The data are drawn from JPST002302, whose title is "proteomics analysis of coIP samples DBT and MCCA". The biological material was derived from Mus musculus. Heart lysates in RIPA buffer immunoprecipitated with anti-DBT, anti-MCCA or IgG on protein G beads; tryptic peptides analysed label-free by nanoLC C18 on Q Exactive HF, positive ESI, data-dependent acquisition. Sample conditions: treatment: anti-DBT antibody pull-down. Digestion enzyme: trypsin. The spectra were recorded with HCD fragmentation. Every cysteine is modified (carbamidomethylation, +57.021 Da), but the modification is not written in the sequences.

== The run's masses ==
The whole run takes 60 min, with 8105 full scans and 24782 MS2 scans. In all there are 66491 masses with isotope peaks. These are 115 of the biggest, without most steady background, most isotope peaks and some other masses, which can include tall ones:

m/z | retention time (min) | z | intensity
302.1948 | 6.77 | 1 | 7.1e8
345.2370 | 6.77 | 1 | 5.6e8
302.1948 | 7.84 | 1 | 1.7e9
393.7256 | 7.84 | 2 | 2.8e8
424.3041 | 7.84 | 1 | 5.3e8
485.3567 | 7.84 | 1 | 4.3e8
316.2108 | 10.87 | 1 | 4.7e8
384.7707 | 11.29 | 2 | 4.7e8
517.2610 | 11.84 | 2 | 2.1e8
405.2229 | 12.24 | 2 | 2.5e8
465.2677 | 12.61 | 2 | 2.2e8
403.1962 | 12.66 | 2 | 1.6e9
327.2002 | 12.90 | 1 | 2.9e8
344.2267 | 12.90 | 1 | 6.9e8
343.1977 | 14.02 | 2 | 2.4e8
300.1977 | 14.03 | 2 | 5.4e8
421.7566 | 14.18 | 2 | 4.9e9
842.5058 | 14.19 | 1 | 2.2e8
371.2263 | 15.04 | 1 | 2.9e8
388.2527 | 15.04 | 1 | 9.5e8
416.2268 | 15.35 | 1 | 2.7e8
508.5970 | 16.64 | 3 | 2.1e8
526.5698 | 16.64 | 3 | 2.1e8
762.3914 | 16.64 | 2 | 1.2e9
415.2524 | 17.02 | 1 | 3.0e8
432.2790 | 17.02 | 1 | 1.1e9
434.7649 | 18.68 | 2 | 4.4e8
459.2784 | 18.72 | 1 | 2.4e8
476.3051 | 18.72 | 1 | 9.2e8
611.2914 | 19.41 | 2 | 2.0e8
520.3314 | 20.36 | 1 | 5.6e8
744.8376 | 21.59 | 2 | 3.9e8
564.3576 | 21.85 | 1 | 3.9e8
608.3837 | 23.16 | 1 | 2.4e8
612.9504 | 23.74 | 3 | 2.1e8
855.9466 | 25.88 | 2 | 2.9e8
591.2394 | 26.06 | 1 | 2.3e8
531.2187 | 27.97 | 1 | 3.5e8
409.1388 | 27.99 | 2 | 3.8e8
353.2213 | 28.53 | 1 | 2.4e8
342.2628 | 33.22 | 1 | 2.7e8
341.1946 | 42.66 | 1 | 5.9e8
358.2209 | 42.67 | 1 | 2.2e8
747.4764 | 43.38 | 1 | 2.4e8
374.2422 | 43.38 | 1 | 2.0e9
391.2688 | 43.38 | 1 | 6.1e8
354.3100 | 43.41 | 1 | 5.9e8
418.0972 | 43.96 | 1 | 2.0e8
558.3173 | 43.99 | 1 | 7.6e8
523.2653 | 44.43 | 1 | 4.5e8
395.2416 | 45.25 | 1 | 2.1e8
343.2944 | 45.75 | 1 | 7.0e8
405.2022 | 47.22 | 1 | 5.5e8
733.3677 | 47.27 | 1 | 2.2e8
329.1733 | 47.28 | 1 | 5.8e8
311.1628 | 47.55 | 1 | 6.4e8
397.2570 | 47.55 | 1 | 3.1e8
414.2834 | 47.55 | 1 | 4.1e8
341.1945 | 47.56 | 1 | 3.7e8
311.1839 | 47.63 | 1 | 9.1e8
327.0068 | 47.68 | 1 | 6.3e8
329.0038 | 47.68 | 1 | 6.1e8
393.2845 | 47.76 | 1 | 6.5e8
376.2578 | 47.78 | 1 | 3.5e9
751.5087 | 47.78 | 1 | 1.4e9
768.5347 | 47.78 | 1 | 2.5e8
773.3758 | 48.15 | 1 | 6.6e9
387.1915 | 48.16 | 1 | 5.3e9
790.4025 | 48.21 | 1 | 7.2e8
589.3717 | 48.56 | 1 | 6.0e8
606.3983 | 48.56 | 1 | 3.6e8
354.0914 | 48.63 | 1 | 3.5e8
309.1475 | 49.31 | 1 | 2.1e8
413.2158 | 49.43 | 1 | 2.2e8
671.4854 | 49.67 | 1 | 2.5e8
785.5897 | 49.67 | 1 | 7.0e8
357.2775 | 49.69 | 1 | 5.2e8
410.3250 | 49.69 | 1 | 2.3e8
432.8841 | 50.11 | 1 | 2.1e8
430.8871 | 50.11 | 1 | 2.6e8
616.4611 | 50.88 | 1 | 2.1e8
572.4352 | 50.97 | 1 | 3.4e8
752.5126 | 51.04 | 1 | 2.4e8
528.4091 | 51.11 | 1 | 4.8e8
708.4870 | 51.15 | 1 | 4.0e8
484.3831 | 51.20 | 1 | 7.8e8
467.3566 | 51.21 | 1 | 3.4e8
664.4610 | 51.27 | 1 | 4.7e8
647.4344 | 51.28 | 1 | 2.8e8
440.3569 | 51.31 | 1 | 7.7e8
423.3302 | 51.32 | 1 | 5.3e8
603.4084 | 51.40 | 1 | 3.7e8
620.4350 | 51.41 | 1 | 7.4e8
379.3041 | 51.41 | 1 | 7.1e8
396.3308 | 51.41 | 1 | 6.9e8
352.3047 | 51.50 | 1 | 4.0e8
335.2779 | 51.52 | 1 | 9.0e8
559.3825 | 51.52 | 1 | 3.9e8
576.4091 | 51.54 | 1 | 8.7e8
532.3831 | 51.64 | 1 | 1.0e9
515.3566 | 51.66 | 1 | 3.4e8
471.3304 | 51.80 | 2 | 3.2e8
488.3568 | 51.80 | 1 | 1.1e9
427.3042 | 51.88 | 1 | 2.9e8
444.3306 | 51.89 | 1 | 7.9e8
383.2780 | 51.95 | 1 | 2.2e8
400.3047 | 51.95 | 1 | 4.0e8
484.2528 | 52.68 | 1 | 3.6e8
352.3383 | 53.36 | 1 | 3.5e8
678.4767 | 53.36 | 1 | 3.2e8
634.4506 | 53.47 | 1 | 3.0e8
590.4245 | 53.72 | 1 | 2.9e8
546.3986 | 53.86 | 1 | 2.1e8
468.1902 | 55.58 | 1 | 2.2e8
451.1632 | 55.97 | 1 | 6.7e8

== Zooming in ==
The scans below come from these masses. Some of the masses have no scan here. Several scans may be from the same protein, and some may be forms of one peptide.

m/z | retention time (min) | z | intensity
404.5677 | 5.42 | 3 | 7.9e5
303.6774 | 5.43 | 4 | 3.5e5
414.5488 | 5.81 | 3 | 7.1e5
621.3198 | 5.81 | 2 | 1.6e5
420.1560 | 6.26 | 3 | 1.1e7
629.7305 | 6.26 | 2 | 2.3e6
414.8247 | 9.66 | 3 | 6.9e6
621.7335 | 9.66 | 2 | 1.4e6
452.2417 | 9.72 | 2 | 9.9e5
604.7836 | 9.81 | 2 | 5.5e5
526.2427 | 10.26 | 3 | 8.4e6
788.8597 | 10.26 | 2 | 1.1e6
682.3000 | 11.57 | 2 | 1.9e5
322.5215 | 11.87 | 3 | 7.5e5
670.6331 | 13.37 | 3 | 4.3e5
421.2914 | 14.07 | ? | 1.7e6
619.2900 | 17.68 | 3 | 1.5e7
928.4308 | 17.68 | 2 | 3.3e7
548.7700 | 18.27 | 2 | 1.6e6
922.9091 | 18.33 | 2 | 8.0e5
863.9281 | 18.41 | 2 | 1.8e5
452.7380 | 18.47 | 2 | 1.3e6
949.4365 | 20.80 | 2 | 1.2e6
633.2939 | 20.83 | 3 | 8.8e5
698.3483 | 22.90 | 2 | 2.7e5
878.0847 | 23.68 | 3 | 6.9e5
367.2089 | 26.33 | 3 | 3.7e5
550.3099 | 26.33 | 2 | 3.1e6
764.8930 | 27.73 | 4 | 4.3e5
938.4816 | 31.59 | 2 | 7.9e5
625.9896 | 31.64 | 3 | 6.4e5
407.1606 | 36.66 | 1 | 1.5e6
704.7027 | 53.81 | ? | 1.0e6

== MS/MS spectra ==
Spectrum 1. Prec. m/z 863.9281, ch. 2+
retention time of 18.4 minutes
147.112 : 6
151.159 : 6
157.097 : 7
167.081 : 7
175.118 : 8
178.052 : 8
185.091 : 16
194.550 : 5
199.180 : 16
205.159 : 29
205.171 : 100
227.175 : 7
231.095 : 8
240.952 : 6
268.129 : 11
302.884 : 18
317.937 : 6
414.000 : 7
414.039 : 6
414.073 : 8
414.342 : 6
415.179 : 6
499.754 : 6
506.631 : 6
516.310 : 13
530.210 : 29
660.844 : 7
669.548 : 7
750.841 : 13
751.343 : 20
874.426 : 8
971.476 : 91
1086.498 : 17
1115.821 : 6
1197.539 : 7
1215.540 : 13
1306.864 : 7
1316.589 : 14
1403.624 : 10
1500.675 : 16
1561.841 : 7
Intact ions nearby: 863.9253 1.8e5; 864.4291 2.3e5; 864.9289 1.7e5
Plausible peptides:
#1 IIPSTEDPNEDIVER (confidence 0.99)
Source protein: Immunoglobulin J chain (Jchain, P01592)
What each peak is: y1 at 175.118; a2 at 199.180; b2 at 227.175; internal PSTE at 415.179; y4 at 516.310; internal PSTED at 530.210; y13²⁺ at 750.841; y13²⁺+i at 751.343; y7 at 874.426; y8 at 971.476; y9 at 1086.498; y10-H2O at 1197.539; y10 at 1215.540; y11 at 1316.589; y12 at 1403.624; y13 at 1500.675

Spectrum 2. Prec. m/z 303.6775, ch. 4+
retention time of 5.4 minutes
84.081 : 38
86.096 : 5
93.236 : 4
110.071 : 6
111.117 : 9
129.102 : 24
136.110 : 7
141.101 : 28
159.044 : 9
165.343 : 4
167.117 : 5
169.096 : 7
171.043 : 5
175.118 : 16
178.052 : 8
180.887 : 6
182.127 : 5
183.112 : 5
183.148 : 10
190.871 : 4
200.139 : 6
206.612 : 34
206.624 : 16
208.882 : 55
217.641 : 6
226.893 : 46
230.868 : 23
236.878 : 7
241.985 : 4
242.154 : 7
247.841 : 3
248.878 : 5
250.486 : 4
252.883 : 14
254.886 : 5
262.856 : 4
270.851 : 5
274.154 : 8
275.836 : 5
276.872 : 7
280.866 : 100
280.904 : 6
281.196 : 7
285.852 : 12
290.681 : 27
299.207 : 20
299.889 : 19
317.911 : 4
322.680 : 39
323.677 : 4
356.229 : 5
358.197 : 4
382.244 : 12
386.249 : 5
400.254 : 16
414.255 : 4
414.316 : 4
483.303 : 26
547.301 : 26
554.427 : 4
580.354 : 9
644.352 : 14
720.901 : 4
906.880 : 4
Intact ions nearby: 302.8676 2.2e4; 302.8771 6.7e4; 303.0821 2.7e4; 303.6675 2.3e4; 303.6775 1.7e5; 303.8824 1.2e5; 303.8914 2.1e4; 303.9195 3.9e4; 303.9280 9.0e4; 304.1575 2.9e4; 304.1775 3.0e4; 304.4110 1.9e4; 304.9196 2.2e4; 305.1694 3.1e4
Plausible peptides:
#1 KAVTPAPPM(+15.99)KR (confidence 0.99)
Source protein: NADH dehydrogenase [ubiquinone] 1 alpha subcomplex subunit 7 (Ndufa7, Q9Z1P6)
What each peak is: imm(K-NH3) at 84.081; b3-H2O²⁺ at 141.101; y1 at 175.118; b2-H2O at 182.127; b2-NH3 at 183.112; b2 at 200.139; y4-CH4SO²⁺ at 242.154; y4²⁺ at 274.154; b3-H2O at 281.196; y5-CH4SO²⁺ at 290.681; b3 at 299.207; y5²⁺ at 322.680; y6²⁺ at 358.197; b4-H2O at 382.244; y3-CH4SO at 386.249; b4 at 400.254; y4-CH4SO at 483.303; y4 at 547.301; y5-CH4SO at 580.354; y5 at 644.352

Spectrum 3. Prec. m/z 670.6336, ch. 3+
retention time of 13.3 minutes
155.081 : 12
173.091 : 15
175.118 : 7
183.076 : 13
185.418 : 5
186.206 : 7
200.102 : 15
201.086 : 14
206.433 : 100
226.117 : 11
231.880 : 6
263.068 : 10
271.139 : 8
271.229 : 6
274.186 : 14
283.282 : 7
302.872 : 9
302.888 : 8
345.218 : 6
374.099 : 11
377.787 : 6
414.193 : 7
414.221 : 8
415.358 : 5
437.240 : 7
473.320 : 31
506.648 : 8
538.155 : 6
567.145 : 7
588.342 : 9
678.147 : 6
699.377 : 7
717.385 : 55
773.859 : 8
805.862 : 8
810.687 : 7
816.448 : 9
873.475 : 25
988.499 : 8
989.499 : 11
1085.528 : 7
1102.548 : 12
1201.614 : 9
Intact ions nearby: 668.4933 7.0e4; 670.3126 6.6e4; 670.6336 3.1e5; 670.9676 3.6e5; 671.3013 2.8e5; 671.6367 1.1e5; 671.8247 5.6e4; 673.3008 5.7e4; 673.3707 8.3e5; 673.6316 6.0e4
Plausible peptides:
#1 EAAQM(+15.99)DM(+15.99)VNDGVEDLRGK (confidence 0.99)
Source protein: Glutathione S-transferase P 1 (Gstp1, P19157)
What each peak is: a2 at 173.091; b2-H2O at 183.076; internal AQ at 200.102; b2 at 201.086; internal M(+15.99)D at 263.068; internal AAQ at 271.139; y8²⁺ at 437.240; y4 at 473.320; y5 at 588.342; y6-H2O at 699.377; y6 at 717.385; y14-CH4SO²⁺ at 773.859; y14²⁺ at 805.862; y7 at 816.448; y8 at 873.475; y9 at 988.499; y10-NH3 at 1085.528; y10 at 1102.548; y11 at 1201.614

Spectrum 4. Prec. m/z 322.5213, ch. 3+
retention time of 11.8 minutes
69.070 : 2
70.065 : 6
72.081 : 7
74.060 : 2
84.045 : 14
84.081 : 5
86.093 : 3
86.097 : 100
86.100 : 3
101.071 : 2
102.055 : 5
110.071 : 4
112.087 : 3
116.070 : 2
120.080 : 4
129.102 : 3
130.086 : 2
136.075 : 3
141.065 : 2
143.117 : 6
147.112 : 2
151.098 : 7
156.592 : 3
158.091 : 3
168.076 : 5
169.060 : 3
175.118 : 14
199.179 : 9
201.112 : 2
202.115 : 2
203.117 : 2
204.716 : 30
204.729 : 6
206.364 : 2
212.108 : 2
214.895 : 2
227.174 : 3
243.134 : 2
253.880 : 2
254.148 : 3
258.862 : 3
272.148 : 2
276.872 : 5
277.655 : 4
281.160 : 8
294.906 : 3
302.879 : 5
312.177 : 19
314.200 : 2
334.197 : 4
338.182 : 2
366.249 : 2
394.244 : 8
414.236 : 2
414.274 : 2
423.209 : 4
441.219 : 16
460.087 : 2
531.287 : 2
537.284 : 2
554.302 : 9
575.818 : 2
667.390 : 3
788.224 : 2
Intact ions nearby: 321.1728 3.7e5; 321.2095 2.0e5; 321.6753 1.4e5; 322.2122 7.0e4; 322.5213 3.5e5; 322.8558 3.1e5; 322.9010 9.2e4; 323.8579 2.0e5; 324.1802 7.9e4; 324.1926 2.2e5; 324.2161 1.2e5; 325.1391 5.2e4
Plausible peptides:
#1 QGILLEHR (confidence 0.99)
Source protein: Peroxiredoxin-like 2A (Prxl2a, Q9CYH2)
What each peak is: imm(E-H2O) at 84.045; imm(L/I) at 86.097; a1 at 101.071; imm(E) at 102.055; imm(H) at 110.071; imm(R-NH3) at 112.087; y2²⁺ at 156.592; a2 at 158.091; b2-H2O at 168.076; b2-NH3 at 169.060; y1 at 175.118; internal IL-CO at 199.179; y3-H2O²⁺ at 212.108; internal IL at 227.174; internal LE at 243.134; y4²⁺ at 277.655; b3-H2O at 281.160; y2 at 312.177; y5²⁺ at 334.197; b4-H2O at 394.244; y3-H2O at 423.209; y3 at 441.219; y4 at 554.302; y5 at 667.390

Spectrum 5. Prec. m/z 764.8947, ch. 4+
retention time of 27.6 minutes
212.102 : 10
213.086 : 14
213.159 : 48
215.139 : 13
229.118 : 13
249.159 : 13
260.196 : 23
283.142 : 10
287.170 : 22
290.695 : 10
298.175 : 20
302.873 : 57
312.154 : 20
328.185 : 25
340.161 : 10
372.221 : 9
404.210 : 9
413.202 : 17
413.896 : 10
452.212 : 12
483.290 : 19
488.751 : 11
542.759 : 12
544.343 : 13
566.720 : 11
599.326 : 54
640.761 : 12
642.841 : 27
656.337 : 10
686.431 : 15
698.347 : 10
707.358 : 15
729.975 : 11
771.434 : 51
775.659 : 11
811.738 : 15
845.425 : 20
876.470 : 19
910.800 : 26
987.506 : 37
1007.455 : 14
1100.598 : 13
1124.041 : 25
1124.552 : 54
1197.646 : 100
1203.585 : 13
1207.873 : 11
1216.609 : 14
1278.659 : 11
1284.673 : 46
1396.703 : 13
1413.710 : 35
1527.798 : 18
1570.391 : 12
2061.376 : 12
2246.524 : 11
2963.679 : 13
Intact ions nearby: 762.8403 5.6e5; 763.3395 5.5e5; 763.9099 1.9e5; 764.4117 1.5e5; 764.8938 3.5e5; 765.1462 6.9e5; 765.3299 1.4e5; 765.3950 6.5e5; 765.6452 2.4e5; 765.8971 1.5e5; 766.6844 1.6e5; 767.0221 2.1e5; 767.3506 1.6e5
Plausible peptides:
#1 VIDPVTGKPCAGTAYLESPLSEPREELK (confidence 0.90)
Source protein: Small ribosomal subunit protein uS17m (Mrps17, Q9CQE3)
What each peak is: internal DP at 213.086; b2 at 213.159; internal ID at 229.118; y2 at 260.196; internal TGK at 287.170; internal PVT at 298.175; internal DPV at 312.154; b3 at 328.185; internal DPVT at 413.202; internal PVTGK at 483.290; y10²⁺ at 599.326; y11²⁺ at 642.841; y12-H2O²⁺ at 698.347; y12²⁺ at 707.358; y6 at 771.434; y14²⁺ at 845.425; y8 at 987.506; y9 at 1100.598; y20²⁺ at 1124.041; y20²⁺+i at 1124.552; y10 at 1197.646; y22²⁺ at 1216.609; b13-H2O at 1278.659; y11 at 1284.673; y12-NH3 at 1396.703; y12 at 1413.710

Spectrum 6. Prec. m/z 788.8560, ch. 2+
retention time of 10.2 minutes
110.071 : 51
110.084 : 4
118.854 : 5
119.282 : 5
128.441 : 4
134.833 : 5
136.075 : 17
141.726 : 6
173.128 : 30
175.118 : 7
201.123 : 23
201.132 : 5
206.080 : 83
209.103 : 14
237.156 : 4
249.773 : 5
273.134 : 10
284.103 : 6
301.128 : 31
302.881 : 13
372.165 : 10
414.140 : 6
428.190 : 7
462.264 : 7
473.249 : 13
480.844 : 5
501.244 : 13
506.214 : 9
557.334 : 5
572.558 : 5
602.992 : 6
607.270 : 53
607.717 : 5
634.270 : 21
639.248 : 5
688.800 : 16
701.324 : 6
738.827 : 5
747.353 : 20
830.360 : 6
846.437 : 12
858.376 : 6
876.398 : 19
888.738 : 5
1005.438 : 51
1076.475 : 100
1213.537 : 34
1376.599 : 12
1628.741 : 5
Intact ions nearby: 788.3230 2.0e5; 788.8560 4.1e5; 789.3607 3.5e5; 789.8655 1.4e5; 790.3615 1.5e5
Plausible peptides:
#1 TVYHAEEIQCNGR (confidence 0.90)
Source protein: Cysteine and glycine-rich protein 3 (Csrp3, P50462)
What each peak is: imm(H) at 110.071; imm(Y) at 136.075; a2 at 173.128; y1 at 175.118; b2 at 201.123; internal HA at 209.103; internal YH-CO at 273.134; internal YH at 301.128; internal YHA at 372.165; a4 at 473.249; b4 at 501.244; y4 at 506.214; y10²⁺ at 607.270; y5 at 634.270; y11²⁺ at 688.800; b6 at 701.324; y6 at 747.353; b7 at 830.360; y7-H2O at 858.376; y7 at 876.398; y8 at 1005.438; y9 at 1076.475; y10 at 1213.537; y11 at 1376.599

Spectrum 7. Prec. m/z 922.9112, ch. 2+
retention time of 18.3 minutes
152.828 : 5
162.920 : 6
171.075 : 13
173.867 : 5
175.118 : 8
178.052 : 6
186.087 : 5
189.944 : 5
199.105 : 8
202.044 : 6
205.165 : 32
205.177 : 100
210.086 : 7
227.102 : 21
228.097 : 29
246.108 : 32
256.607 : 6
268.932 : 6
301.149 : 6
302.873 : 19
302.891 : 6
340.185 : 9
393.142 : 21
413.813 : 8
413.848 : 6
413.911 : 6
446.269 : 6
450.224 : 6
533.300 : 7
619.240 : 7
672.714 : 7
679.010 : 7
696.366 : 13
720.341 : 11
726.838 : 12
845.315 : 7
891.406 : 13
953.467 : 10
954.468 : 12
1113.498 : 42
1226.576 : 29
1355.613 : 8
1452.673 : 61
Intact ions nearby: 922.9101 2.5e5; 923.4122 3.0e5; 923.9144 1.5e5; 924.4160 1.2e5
Plausible peptides:
#1 TSGM(+15.99)PEICQEYSGTLR (confidence 0.99)
Source protein: Desmoglein-1 (DSG1, Q02413, Homo sapiens), a common contaminant
What each peak is: b2-H2O at 171.075; y1 at 175.118; internal PE-CO at 199.105; internal PE at 227.102; b3-H2O at 228.097; b3 at 246.108; internal PEI at 340.185; b4 at 393.142; y4 at 446.269; y5 at 533.300; b6 at 619.240; y6 at 696.366; y12²⁺ at 726.838; y8 at 953.467; y9 at 1113.498; y10 at 1226.576; y11 at 1355.613; y12 at 1452.673

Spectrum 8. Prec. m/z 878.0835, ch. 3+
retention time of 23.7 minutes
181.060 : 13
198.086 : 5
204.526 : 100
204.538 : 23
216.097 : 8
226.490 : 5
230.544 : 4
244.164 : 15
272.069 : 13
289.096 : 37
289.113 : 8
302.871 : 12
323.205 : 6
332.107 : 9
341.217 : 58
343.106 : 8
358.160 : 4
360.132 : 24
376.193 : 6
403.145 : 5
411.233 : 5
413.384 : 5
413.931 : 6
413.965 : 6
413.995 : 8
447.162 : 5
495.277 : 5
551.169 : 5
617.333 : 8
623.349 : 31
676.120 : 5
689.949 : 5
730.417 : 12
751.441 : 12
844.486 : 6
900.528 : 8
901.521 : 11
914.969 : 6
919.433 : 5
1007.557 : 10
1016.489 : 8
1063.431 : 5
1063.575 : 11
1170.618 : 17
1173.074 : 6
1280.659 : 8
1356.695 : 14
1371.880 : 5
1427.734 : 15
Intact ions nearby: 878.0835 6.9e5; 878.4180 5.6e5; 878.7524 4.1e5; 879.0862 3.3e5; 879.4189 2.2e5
Plausible peptides:
#1 SVSTSSYNYM(+15.99)HWYQQKPGQPPK via the M+3 peak (confidence 0.85)
Source protein: Rheumatoid factor RF10-2 (Ig Vkappa, Q65ZN3)
What each peak is: y2 at 244.164; y3-H2O at 323.205; y3 at 341.217; internal QKPG at 411.233; y6 at 623.349; y7 at 751.441; y9 at 1007.557; y10 at 1170.618; y11 at 1356.695

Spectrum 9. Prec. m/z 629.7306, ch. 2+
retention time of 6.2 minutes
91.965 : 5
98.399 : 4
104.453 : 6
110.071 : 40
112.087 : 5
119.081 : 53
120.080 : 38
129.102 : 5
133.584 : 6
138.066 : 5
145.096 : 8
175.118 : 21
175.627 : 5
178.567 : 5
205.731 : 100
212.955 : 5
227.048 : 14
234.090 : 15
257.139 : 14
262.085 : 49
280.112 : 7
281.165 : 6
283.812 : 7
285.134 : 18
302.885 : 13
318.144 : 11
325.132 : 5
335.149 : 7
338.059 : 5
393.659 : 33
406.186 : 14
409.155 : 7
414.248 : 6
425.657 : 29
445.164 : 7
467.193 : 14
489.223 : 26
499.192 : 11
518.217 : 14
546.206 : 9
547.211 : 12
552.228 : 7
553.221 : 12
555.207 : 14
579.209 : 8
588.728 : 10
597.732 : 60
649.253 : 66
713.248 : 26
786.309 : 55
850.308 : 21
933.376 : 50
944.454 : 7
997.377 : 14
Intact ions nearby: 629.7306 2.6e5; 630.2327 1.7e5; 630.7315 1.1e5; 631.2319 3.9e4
Plausible peptides:
#1 TCFHCM(+15.99)ACR (confidence 0.99)
Source protein: Cysteine and glycine-rich protein 3 (Csrp3, P50462)
What each peak is: imm(H) at 110.071; imm(R-NH3) at 112.087; imm(F) at 120.080; y1 at 175.118; a2 at 234.090; b2 at 262.085; y2 at 335.149; y6-CH4SO²⁺ at 393.659; y3 at 406.186; b3 at 409.155; y6²⁺ at 425.657; internal CFH at 445.164; y7-CH4SO²⁺ at 467.193; y4-CH4SO at 489.223; y7²⁺ at 499.192; a4 at 518.217; b4 at 546.206; y8-CH4SO²⁺ at 547.211; y4 at 553.221; y8²⁺ at 579.209; precursor-CH4SO²⁺ at 597.732; y5-CH4SO at 649.253; y5 at 713.248; y6-CH4SO at 786.309; y6 at 850.308; y7-CH4SO at 933.376; y7 at 997.377

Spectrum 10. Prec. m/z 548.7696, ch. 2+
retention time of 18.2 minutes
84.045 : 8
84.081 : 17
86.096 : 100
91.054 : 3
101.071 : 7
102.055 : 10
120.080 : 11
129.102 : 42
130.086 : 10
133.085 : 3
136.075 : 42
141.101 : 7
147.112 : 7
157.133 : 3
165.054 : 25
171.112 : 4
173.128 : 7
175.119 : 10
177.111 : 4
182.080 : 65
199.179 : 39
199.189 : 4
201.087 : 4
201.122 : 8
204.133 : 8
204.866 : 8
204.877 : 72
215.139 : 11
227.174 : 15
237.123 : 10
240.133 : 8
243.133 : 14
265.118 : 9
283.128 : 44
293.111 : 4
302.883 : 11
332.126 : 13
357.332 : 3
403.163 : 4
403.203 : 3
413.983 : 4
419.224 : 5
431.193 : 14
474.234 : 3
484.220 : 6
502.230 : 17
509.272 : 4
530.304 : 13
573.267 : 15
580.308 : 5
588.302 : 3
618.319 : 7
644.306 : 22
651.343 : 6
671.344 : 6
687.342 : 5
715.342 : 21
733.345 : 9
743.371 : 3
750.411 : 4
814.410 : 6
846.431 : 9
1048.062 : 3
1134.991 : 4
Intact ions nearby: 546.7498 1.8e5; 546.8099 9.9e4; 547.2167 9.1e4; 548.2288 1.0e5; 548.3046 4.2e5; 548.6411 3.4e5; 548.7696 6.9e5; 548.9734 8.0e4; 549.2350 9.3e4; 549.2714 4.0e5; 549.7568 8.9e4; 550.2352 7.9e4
Plausible peptides:
#1 APSM(+15.99)VAAAVTY (confidence 0.85)
#2 AP(+15.99)SMVAAAVTY (confidence 0.15)
The fragments leave the site open.
Source protein: ATP synthase F(0) complex subunit g, mitochondrial (Atp5mg, Q9CPQ8)
What each peak is, assuming the first: imm(Y) at 136.075; a2 at 141.101; y1 at 182.080; y2-H2O at 265.118; y2 at 283.128; internal PSM(+15.99) at 332.126; b4 at 403.163; internal PSM(+15.99)V at 431.193; a5 at 474.234; b5-H2O at 484.220; b5 at 502.230; b6-CH4SO at 509.272; b6 at 573.267; b7-CH4SO at 580.308; b7 at 644.306; b8-CH4SO at 651.343; a8 at 687.342; b8 at 715.342; b9-CH4SO at 750.411; b9 at 814.410

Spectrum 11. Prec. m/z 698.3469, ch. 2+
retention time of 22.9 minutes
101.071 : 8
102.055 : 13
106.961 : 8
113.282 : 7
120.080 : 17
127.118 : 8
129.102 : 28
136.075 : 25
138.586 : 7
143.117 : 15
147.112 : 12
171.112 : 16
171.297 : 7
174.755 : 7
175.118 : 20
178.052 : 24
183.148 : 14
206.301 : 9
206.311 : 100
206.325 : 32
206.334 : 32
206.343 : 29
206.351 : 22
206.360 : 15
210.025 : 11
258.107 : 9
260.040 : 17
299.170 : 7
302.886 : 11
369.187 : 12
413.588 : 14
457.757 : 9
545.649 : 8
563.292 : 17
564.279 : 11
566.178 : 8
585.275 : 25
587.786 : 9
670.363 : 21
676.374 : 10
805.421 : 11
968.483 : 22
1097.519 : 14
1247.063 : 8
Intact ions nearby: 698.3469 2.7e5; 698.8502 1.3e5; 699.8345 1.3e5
Plausible peptides:
#1 GLQEYQ(+0.98)LPYQR (confidence 0.98)
Source protein: Telethonin (Tcap, O70548)
What each peak is: imm(Q) at 101.071; imm(E) at 102.055; imm(Y) at 136.075; a2 at 143.117; b2 at 171.112; y1 at 175.118; b3 at 299.170; y4 at 563.292; y5 at 676.374; y6 at 805.421; y7 at 968.483; y8 at 1097.519

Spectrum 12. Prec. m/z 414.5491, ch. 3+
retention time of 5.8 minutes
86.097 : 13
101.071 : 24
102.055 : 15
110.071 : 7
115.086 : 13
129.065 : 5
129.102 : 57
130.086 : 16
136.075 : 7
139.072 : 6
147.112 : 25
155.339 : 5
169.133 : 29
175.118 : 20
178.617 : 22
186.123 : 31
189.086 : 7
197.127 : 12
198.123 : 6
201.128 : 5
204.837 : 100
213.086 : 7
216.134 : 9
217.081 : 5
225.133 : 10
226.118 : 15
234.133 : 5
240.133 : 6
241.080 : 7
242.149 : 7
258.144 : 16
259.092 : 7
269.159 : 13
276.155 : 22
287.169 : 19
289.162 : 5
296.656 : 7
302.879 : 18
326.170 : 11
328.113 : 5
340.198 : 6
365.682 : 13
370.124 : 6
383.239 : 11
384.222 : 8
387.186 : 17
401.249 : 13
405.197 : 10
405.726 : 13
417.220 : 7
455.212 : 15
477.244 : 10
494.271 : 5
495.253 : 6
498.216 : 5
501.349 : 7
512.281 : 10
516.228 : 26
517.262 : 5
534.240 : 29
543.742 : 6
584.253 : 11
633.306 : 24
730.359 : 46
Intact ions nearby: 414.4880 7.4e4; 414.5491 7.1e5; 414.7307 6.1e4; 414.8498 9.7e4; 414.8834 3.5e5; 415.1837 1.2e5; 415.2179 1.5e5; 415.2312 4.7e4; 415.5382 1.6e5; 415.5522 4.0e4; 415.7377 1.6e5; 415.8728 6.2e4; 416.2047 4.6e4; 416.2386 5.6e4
Plausible peptides:
#1 GKTPQPVEEEK (confidence 0.99)
Source protein: Small integral membrane protein 12 (Smim12, Q78RX3)
What each peak is: imm(Q) at 101.071; imm(E) at 102.055; y1-H2O at 129.102; y1-NH3 at 130.086; y1 at 147.112; b2 at 186.123; y2-H2O at 258.144; b3-H2O at 269.159; y2 at 276.155; b3 at 287.169; b6-NH3²⁺ at 296.656; internal PVE at 326.170; y6²⁺ at 365.682; b4 at 384.222; y3-H2O at 387.186; y3 at 405.197; internal PVEE at 455.212; b5-H2O at 494.271; b5-NH3 at 495.253; b5 at 512.281; y4-H2O at 516.228; y4 at 534.240; internal PVEEE at 584.253; y5 at 633.306; y6 at 730.359

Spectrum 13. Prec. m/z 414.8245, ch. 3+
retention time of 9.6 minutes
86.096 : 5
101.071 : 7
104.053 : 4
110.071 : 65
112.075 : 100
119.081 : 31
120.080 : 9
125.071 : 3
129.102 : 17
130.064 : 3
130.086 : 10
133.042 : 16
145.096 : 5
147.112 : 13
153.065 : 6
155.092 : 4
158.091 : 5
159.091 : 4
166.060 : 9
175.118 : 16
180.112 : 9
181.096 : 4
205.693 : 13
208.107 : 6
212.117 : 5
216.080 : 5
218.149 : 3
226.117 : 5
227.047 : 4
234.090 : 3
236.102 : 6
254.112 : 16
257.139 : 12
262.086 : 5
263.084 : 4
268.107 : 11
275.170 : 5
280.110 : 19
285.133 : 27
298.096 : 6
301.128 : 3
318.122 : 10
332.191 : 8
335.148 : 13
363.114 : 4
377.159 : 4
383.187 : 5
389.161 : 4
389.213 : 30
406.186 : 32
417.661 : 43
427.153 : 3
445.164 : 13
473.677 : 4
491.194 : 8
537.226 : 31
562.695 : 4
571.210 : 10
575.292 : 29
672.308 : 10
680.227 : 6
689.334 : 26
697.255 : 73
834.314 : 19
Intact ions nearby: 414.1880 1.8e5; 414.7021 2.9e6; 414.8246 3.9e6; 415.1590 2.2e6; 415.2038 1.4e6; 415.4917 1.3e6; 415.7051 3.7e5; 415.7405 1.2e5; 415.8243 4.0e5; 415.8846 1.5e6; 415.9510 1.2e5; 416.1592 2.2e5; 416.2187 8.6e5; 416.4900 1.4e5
Against scan 9, the neutral mass is about 15.99 Da lighter. Recurring here: scan 9's b2, y1, y2 and y3. Shifted by that mass, divided by the ion's charge: that scan's y4 to 537.226, y5 to 697.255, y6 to 834.314, y6²⁺ to 417.661, y7²⁺ to 491.194.
Plausible peptides:
#1 TCFHCMACR (confidence 0.99)
Source protein: Cysteine and glycine-rich protein 3 (Csrp3, P50462)
What each peak is: imm(M) at 104.053; imm(H) at 110.071; imm(F) at 120.080; imm(C(cam)) at 133.042; y1-NH3 at 158.091; y1 at 175.118; a2 at 234.090; internal FH-CO at 257.139; b2 at 262.086; internal FH at 285.133; internal HC at 298.096; y2-NH3 at 318.122; y2 at 335.148; internal CMA at 363.114; y3-NH3 at 389.161; y3 at 406.186; y6²⁺ at 417.661; internal CFH at 445.164; y7²⁺ at 491.194; y4 at 537.226; y8-NH3²⁺ at 562.695; y8²⁺ at 571.210; y5-NH3 at 680.227; y5 at 697.255; y6 at 834.314

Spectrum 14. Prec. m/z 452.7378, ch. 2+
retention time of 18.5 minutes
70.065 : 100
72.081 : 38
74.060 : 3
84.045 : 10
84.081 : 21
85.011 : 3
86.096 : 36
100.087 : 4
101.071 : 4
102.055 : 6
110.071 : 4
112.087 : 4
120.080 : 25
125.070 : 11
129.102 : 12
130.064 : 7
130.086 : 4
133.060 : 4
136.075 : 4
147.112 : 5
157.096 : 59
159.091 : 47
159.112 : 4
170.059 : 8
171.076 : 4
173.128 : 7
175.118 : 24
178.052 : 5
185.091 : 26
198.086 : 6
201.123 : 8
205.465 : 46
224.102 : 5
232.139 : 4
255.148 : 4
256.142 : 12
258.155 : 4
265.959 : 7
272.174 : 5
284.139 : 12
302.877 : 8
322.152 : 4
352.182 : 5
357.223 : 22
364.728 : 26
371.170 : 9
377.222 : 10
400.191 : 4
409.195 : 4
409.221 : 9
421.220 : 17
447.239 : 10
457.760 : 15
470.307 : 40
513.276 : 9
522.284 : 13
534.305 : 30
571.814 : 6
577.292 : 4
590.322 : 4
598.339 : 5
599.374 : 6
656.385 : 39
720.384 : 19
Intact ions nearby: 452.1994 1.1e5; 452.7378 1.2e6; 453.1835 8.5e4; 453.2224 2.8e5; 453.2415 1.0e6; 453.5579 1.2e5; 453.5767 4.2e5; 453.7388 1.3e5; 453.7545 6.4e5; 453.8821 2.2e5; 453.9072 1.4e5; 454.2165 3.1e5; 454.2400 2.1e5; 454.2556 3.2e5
Plausible peptides:
#1 SPWLVM(+15.99)R (confidence 0.99)
Source protein: Telethonin (Tcap, O70548)
What each peak is: imm(P) at 70.065; imm(V) at 72.081; imm(L/I) at 86.096; imm(R-NH3) at 112.087; a2 at 157.096; imm(W) at 159.091; y1 at 175.118; b2 at 185.091; internal PW-CO at 256.142; y2-CH4SO at 258.155; internal PW at 284.139; y2 at 322.152; y5-NH3²⁺ at 352.182; y3-CH4SO at 357.223; b3 at 371.170; y6-CH4SO²⁺ at 377.222; y6²⁺ at 409.221; y3 at 421.220; y4-CH4SO at 470.307; y4 at 534.305; y5-CH4SO at 656.385; y5 at 720.384

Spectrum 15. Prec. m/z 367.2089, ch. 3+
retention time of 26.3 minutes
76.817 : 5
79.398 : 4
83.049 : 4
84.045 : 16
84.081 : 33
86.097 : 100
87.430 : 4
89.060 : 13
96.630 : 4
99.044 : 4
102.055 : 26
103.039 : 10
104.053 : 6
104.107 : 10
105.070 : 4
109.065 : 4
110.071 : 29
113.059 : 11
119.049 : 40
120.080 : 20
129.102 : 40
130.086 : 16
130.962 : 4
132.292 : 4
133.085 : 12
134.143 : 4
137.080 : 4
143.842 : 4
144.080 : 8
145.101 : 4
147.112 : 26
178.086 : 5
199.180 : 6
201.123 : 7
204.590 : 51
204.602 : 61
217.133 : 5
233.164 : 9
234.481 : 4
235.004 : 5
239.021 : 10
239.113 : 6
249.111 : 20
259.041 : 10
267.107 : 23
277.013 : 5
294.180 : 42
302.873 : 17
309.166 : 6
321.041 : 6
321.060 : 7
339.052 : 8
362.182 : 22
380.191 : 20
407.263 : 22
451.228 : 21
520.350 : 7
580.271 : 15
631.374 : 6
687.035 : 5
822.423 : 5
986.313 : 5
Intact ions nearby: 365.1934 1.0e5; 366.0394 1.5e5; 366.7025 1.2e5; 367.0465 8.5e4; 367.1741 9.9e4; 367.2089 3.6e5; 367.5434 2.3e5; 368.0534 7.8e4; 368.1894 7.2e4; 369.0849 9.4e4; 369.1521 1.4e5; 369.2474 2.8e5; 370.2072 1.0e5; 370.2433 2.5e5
Plausible peptides:
#1 HELAEIIFK (confidence 0.99)
Source protein: Small ribosomal subunit protein uS17m (Mrps17, Q9CQE3)
What each peak is: imm(E-H2O) at 84.045; imm(K-NH3) at 84.081; imm(L/I) at 86.097; imm(E) at 102.055; imm(H) at 110.071; imm(F) at 120.080; y1-H2O at 129.102; y1-NH3 at 130.086; y1 at 147.112; a2 at 239.113; b2 at 267.107; y2 at 294.180; b3-H2O at 362.182; b3 at 380.191; y3 at 407.263; b4 at 451.228; y4 at 520.350; b5 at 580.271; y5-H2O at 631.374

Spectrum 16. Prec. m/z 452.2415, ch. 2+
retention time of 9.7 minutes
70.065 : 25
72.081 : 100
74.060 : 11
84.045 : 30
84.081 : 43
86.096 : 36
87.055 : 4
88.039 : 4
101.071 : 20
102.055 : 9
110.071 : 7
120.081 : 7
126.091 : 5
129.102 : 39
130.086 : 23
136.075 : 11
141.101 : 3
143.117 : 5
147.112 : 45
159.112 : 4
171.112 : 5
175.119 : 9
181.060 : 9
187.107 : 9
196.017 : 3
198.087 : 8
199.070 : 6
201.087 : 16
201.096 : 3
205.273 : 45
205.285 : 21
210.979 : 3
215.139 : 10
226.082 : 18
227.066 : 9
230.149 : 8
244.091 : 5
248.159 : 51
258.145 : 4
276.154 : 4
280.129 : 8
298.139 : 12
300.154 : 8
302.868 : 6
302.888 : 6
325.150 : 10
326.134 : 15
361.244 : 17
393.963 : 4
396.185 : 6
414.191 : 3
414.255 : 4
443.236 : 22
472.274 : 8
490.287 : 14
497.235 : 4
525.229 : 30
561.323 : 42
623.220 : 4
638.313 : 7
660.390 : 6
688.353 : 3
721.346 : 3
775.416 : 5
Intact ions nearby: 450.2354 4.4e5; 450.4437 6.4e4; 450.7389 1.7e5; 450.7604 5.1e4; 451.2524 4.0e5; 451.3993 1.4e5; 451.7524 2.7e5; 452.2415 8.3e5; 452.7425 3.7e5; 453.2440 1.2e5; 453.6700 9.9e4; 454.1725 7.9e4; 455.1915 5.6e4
Plausible peptides:
#1 QDVAEITK (confidence 0.99)
Source protein: Telethonin (Tcap, O70548)
What each peak is: imm(V) at 72.081; imm(T) at 74.060; imm(E-H2O) at 84.045; imm(K-NH3) at 84.081; imm(L/I) at 86.096; imm(D) at 88.039; a1 at 101.071; imm(E) at 102.055; y1-H2O at 129.102; y1-NH3 at 130.086; internal VA-CO at 143.117; y1 at 147.112; internal VA at 171.112; internal AE at 201.087; internal IT at 215.139; b2-H2O at 226.082; b2-NH3 at 227.066; y2-H2O at 230.149; b2 at 244.091; y2 at 248.159; internal VAE at 300.154; b3-H2O at 325.150; b3-NH3 at 326.134; y3 at 361.244; b4-H2O at 396.185; precursor-H2O²⁺ at 443.236; y4-H2O at 472.274; y4 at 490.287; b5-H2O at 525.229; y5 at 561.323; b6-H2O at 638.313; y6 at 660.390; y7 at 775.416

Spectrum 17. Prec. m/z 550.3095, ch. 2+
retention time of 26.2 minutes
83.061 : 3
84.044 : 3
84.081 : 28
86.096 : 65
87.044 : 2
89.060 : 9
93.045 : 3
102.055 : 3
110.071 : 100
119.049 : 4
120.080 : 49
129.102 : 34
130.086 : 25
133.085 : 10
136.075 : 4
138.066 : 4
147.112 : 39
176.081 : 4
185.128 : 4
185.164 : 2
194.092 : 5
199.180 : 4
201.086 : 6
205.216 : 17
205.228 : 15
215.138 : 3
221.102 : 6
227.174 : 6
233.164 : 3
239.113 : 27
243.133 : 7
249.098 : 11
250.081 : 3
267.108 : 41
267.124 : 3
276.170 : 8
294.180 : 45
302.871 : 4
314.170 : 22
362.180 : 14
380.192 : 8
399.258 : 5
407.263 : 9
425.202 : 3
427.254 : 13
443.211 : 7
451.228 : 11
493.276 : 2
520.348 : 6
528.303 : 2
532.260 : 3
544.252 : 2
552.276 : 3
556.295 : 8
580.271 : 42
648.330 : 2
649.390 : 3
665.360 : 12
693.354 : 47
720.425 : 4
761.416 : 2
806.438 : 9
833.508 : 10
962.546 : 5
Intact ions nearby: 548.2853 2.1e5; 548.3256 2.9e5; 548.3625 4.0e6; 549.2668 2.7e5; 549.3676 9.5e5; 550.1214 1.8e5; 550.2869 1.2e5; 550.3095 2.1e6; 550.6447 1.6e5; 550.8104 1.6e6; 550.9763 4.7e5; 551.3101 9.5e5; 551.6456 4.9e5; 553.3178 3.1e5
Same neutral mass as scan 15, at another charge and at about the same time. Shared peaks include scan 15's b2, b3, b4, b5, y1, y2, y3 and y4.
Plausible peptides:
#1 HELAEIIFK (confidence 0.99)
Source protein: Small ribosomal subunit protein uS17m (Mrps17, Q9CQE3)
What each peak is: imm(E-H2O) at 84.044; imm(K-NH3) at 84.081; imm(L/I) at 86.096; imm(E) at 102.055; imm(H) at 110.071; imm(F) at 120.080; y1-H2O at 129.102; y1-NH3 at 130.086; y1 at 147.112; internal LA at 185.128; internal II-CO at 199.180; internal AE at 201.086; internal EL-CO at 215.138; internal II at 227.174; a2 at 239.113; internal EL at 243.133; b2-H2O at 249.098; b2 at 267.108; y2-H2O at 276.170; y2 at 294.180; internal ELA at 314.170; b3-H2O at 362.180; b3 at 380.192; y3 at 407.263; internal LAEI at 427.254; internal ELAE at 443.211; b4 at 451.228; y4 at 520.348; a5 at 552.276; b5 at 580.271; y5 at 649.390; a6 at 665.360; b6 at 693.354; y6 at 720.425; b7 at 806.438; y7 at 833.508; y8 at 962.546

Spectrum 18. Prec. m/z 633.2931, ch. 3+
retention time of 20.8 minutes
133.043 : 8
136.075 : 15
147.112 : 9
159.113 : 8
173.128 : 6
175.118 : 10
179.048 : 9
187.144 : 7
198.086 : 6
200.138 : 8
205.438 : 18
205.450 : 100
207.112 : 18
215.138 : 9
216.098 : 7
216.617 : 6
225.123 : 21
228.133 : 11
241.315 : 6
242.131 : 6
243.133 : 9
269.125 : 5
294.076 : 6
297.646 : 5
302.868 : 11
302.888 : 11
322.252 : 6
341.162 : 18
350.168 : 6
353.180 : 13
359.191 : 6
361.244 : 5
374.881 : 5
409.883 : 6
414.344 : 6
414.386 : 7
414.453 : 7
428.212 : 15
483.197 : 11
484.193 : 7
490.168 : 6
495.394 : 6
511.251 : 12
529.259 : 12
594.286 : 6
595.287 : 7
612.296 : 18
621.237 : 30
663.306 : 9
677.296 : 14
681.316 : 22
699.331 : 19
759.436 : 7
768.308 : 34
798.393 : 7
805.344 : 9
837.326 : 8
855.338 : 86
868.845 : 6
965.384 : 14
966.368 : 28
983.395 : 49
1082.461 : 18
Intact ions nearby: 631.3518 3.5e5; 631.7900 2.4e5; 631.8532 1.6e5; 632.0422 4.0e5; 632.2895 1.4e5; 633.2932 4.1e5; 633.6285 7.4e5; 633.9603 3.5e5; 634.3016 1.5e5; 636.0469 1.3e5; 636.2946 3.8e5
Plausible peptides:
#1 (+42.01)-VTQGTTSVVQSFNRGDC (confidence 0.85)
What each peak is: imm(C(cam)) at 133.043; y1 at 179.048; internal QS-H2O at 198.086; internal VQ-CO at 200.138; a2 at 215.138; internal QS at 216.098; b2-H2O at 225.123; internal VQ at 228.133; b2 at 243.133; y2 at 294.076; b3-H2O at 353.180; b4 at 428.212; y8-H2O²⁺ at 483.197; y4-NH3 at 490.168; b5-H2O at 511.251; b5 at 529.259; b6-H2O at 612.296; y5 at 621.237; b7-H2O at 699.331; y6 at 768.308; b8-H2O at 798.393; y7-H2O at 837.326; y7 at 855.338; y8-H2O at 965.384; y8-NH3 at 966.368; y8 at 983.395; y9 at 1082.461

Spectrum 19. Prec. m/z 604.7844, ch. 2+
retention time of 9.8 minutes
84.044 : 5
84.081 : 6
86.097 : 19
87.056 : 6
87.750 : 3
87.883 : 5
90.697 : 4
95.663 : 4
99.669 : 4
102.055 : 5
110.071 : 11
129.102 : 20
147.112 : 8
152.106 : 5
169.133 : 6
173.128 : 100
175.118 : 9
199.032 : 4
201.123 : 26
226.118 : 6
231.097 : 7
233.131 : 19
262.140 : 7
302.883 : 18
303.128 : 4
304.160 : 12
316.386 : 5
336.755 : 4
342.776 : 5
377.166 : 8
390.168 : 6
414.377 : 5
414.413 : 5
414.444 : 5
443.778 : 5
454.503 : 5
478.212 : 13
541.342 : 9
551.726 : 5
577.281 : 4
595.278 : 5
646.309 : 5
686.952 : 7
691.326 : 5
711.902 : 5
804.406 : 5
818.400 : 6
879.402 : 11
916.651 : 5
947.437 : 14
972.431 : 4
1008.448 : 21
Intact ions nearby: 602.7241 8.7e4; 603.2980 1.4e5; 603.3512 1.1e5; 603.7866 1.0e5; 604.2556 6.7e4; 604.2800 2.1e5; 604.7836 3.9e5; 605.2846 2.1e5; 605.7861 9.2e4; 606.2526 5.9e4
Plausible peptides:
#1 SLESTNVTDKD (confidence 0.99)
Source protein: Cysteine and glycine-rich protein 3 (Csrp3, P50462)
What each peak is: imm(E-H2O) at 84.044; imm(K-NH3) at 84.081; imm(L/I) at 86.097; imm(N) at 87.056; imm(E) at 102.055; a2 at 173.128; b2 at 201.123; y2 at 262.140; internal STN at 303.128; y3 at 377.166; y4 at 478.212; y5 at 577.281; y6 at 691.326; y8 at 879.402; b9 at 947.437; y9 at 1008.448

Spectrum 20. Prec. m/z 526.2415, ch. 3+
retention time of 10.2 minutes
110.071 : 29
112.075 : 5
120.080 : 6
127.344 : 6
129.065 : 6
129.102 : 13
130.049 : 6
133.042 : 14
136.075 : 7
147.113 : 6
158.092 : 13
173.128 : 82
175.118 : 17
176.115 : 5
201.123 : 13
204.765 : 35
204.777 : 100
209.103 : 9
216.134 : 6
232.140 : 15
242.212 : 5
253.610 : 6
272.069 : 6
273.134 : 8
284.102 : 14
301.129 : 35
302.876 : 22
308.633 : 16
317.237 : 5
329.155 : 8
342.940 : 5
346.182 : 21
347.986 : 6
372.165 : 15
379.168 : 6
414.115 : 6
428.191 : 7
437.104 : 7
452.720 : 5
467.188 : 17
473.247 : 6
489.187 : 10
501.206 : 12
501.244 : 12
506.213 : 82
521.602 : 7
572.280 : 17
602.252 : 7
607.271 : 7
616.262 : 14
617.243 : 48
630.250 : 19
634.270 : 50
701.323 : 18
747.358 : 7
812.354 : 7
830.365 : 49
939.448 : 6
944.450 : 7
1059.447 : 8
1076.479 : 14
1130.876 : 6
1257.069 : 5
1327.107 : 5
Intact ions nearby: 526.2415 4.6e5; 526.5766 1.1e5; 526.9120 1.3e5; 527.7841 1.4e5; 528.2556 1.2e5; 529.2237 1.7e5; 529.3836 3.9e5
Same neutral mass as scan 6, at another charge and at about the same time. Shared peaks include scan 6's b6, b7, y1, y4, y5, y6, y9 and y10²⁺.
Plausible peptides:
#1 TVYHAEEIQCNGR (confidence 0.99)
Source protein: Cysteine and glycine-rich protein 3 (Csrp3, P50462)
What each peak is: imm(H) at 110.071; imm(C(cam)) at 133.042; imm(Y) at 136.075; y1-NH3 at 158.092; a2 at 173.128; y1 at 175.118; b2 at 201.123; internal HA at 209.103; y2 at 232.140; y4²⁺ at 253.610; internal YH-CO at 273.134; internal YH at 301.129; y3-NH3 at 329.155; y3 at 346.182; internal YHA at 372.165; internal HAEE at 467.188; a4 at 473.247; y4-NH3 at 489.187; internal YHAE at 501.206; b4 at 501.244; y4 at 506.213; b5 at 572.280; y10²⁺ at 607.271; y5-NH3 at 617.243; y5 at 634.270; b6 at 701.323; y6 at 747.358; b7-H2O at 812.354; b7 at 830.365; y9-NH3 at 1059.447; y9 at 1076.479

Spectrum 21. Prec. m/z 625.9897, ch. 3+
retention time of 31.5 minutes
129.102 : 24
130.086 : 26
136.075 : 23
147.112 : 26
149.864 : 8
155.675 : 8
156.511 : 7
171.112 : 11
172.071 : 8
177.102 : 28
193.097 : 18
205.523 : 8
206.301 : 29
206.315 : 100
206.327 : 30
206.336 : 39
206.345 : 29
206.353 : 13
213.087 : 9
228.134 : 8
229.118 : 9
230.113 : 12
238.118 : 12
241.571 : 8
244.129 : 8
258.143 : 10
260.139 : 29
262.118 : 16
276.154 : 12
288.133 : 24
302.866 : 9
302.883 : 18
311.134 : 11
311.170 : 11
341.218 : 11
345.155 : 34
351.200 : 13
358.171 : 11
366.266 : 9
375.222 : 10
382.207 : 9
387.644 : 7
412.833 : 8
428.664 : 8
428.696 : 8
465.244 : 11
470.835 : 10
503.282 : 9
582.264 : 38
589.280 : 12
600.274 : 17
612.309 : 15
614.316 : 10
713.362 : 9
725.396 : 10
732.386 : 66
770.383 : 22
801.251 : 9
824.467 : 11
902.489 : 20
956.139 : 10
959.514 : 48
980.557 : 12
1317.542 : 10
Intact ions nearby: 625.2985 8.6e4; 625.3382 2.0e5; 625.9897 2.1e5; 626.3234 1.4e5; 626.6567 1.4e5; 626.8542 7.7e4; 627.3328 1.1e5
Plausible peptides:
#1 (+26.02)-NFGPTGIGFGGLTQQVEK (confidence 0.85)
Source protein: Cysteine and glycine-rich protein 3 (Csrp3, P50462)
What each peak is: y1-H2O at 129.102; y1-NH3 at 130.086; y1 at 147.112; internal GIG at 228.134; y2-H2O at 258.143; a2 at 260.139; internal GFG at 262.118; y2 at 276.154; b2 at 288.133; b3 at 345.155; internal TQQ at 358.171; y3 at 375.222; y4 at 503.282; b6-H2O at 582.264; b6 at 600.274; y5-NH3 at 614.316; b7 at 713.362; y6 at 732.386; b8 at 770.383; y8 at 902.489; y9 at 959.514

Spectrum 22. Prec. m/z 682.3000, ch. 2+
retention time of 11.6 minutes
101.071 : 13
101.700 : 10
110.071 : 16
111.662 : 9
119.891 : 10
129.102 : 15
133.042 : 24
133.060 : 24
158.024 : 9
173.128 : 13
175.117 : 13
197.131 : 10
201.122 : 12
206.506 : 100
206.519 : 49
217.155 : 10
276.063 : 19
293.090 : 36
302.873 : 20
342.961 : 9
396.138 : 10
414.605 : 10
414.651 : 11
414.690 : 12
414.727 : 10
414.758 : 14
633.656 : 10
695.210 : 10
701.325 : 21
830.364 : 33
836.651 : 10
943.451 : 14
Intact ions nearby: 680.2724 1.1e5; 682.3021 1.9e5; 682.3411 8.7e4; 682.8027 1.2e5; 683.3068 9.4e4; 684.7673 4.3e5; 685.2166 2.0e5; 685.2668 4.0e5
Relative to scan 6, this peptide measures about 213.11 Da lighter. The peaks in common include scan 6's b2, b6 and b7.
Plausible peptides:
#1 TVYHAEEIQCN (confidence 0.99)
Source protein: Cysteine and glycine-rich protein 3 (Csrp3, P50462)
What each peak is: imm(Q) at 101.071; imm(H) at 110.071; imm(C(cam)) at 133.042; y1 at 133.060; a2 at 173.128; b2 at 201.122; y2-NH3 at 276.063; y2 at 293.090; b6 at 701.325; b7 at 830.364; b8 at 943.451

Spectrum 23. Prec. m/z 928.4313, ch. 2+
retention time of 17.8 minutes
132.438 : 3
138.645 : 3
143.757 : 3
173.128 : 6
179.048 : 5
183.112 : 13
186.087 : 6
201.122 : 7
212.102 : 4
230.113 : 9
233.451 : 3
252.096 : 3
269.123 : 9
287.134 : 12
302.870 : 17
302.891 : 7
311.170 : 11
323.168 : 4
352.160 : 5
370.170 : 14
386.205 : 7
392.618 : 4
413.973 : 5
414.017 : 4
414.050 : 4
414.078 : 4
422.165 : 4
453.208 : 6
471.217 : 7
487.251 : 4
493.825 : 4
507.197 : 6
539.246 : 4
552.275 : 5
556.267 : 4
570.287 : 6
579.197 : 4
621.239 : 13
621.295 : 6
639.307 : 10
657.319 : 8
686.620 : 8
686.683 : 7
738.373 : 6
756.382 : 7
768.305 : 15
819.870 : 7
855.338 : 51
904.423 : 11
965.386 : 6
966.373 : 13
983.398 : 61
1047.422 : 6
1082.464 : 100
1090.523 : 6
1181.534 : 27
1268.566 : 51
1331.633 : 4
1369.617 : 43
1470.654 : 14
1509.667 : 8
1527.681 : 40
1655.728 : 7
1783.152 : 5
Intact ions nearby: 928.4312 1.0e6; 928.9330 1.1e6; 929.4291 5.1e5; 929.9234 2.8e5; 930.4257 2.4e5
Compared with scan 18, the neutral mass is about 42.01 Da lighter. The peaks in common include that scan's y1, y5, y6, y7, y8 and y9. Moved by the same mass: that scan's b2 to 201.122, b4 to 386.205, b5 to 487.251.
Plausible peptides:
#1 VTQGTTSVVQSFNRGDC (confidence 0.99)
What each peak is: a2 at 173.128; y1 at 179.048; b2-H2O at 183.112; internal QG at 186.087; b2 at 201.122; internal TQ-H2O at 212.102; internal TQ at 230.113; internal TQG-H2O at 269.123; internal TQG at 287.134; b3-H2O at 311.170; b4 at 386.205; b5 at 487.251; y4 at 507.197; b6-H2O at 570.287; y5 at 621.239; b7-H2O at 657.319; b8-H2O at 756.382; y6 at 768.305; y15-NH3²⁺ at 819.870; y7 at 855.338; y8-H2O at 965.386; y8-NH3 at 966.373; y8 at 983.398; y9 at 1082.464; y10 at 1181.534; y11 at 1268.566; y12 at 1369.617; y13 at 1470.654; y14-H2O at 1509.667; y14 at 1527.681; y15 at 1655.728

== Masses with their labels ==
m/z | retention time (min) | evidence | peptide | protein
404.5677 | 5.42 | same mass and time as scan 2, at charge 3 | KAVTPAPPM(+15.99)KR | Ndufa7
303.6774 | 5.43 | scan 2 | KAVTPAPPM(+15.99)KR | Ndufa7
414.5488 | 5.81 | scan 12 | GKTPQPVEEEK | Smim12
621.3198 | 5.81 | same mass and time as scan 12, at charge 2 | GKTPQPVEEEK | Smim12
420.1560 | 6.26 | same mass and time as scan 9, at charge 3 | TCFHCM(+15.99)ACR | Csrp3
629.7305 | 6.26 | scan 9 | TCFHCM(+15.99)ACR | Csrp3
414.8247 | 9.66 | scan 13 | TCFHCMACR | Csrp3
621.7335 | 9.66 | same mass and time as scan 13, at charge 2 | TCFHCMACR | Csrp3
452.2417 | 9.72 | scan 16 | QDVAEITK | Tcap
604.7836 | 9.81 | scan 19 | SLESTNVTDKD | Csrp3
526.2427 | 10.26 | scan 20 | TVYHAEEIQCNGR | Csrp3
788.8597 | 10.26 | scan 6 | TVYHAEEIQCNGR | Csrp3
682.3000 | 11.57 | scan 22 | TVYHAEEIQCN | Csrp3
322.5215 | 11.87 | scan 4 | QGILLEHR | Prxl2a
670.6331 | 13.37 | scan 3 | EAAQM(+15.99)DM(+15.99)VNDGVEDLRGK | Gstp1
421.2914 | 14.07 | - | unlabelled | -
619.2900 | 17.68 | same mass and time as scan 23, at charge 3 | VTQGTTSVVQSFNRGDC | -
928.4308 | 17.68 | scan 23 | VTQGTTSVVQSFNRGDC | -
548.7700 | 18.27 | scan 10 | APSM(+15.99)VAAAVTY (site uncertain) | Atp5mg
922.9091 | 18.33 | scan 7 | TSGM(+15.99)PEICQEYSGTLR | DSG1 of Homo sapiens, a contaminant
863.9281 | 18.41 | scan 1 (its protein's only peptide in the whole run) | IIPSTEDPNEDIVER | Jchain (rests on one peptide)
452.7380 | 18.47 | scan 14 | SPWLVM(+15.99)R | Tcap
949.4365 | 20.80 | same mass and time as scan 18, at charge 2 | (+42.01)-VTQGTTSVVQSFNRGDC | -
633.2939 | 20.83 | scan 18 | (+42.01)-VTQGTTSVVQSFNRGDC | -
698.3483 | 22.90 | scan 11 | GLQEYQ(+0.98)LPYQR | Tcap
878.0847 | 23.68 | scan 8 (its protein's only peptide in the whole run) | SVSTSSYNYM(+15.99)HWYQQKPGQPPK via the M+3 peak | Ig Vkappa (rests on one peptide)
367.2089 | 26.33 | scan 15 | HELAEIIFK | Mrps17
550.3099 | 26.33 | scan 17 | HELAEIIFK | Mrps17
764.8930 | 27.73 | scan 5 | VIDPVTGKPCAGTAYLESPLSEPREELK | Mrps17
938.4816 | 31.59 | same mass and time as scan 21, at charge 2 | (+26.02)-NFGPTGIGFGGLTQQVEK | Csrp3
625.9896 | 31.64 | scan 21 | (+26.02)-NFGPTGIGFGGLTQQVEK | Csrp3
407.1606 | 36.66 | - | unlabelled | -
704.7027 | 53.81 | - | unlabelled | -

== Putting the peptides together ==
- Scans 5, 15 and 17: 2 peptides of Small ribosomal subunit protein uS17m (Mrps17, Q9CQE3). These scans cover residues 79-87 and 91-118 of its 120 residues.
- Scans 6, 9, 13, 19, 20, 21 and 22: 5 peptides of Cysteine and glycine-rich protein 3 (Csrp3, P50462). These scans cover residues 16-28, 33-41, 153-163 and 175-192 of its 194 residues.
- Scans 11, 14 and 16: 3 peptides of Telethonin (Tcap, O70548). These scans cover residues 64-70, 77-87 and 131-138 of its 167 residues.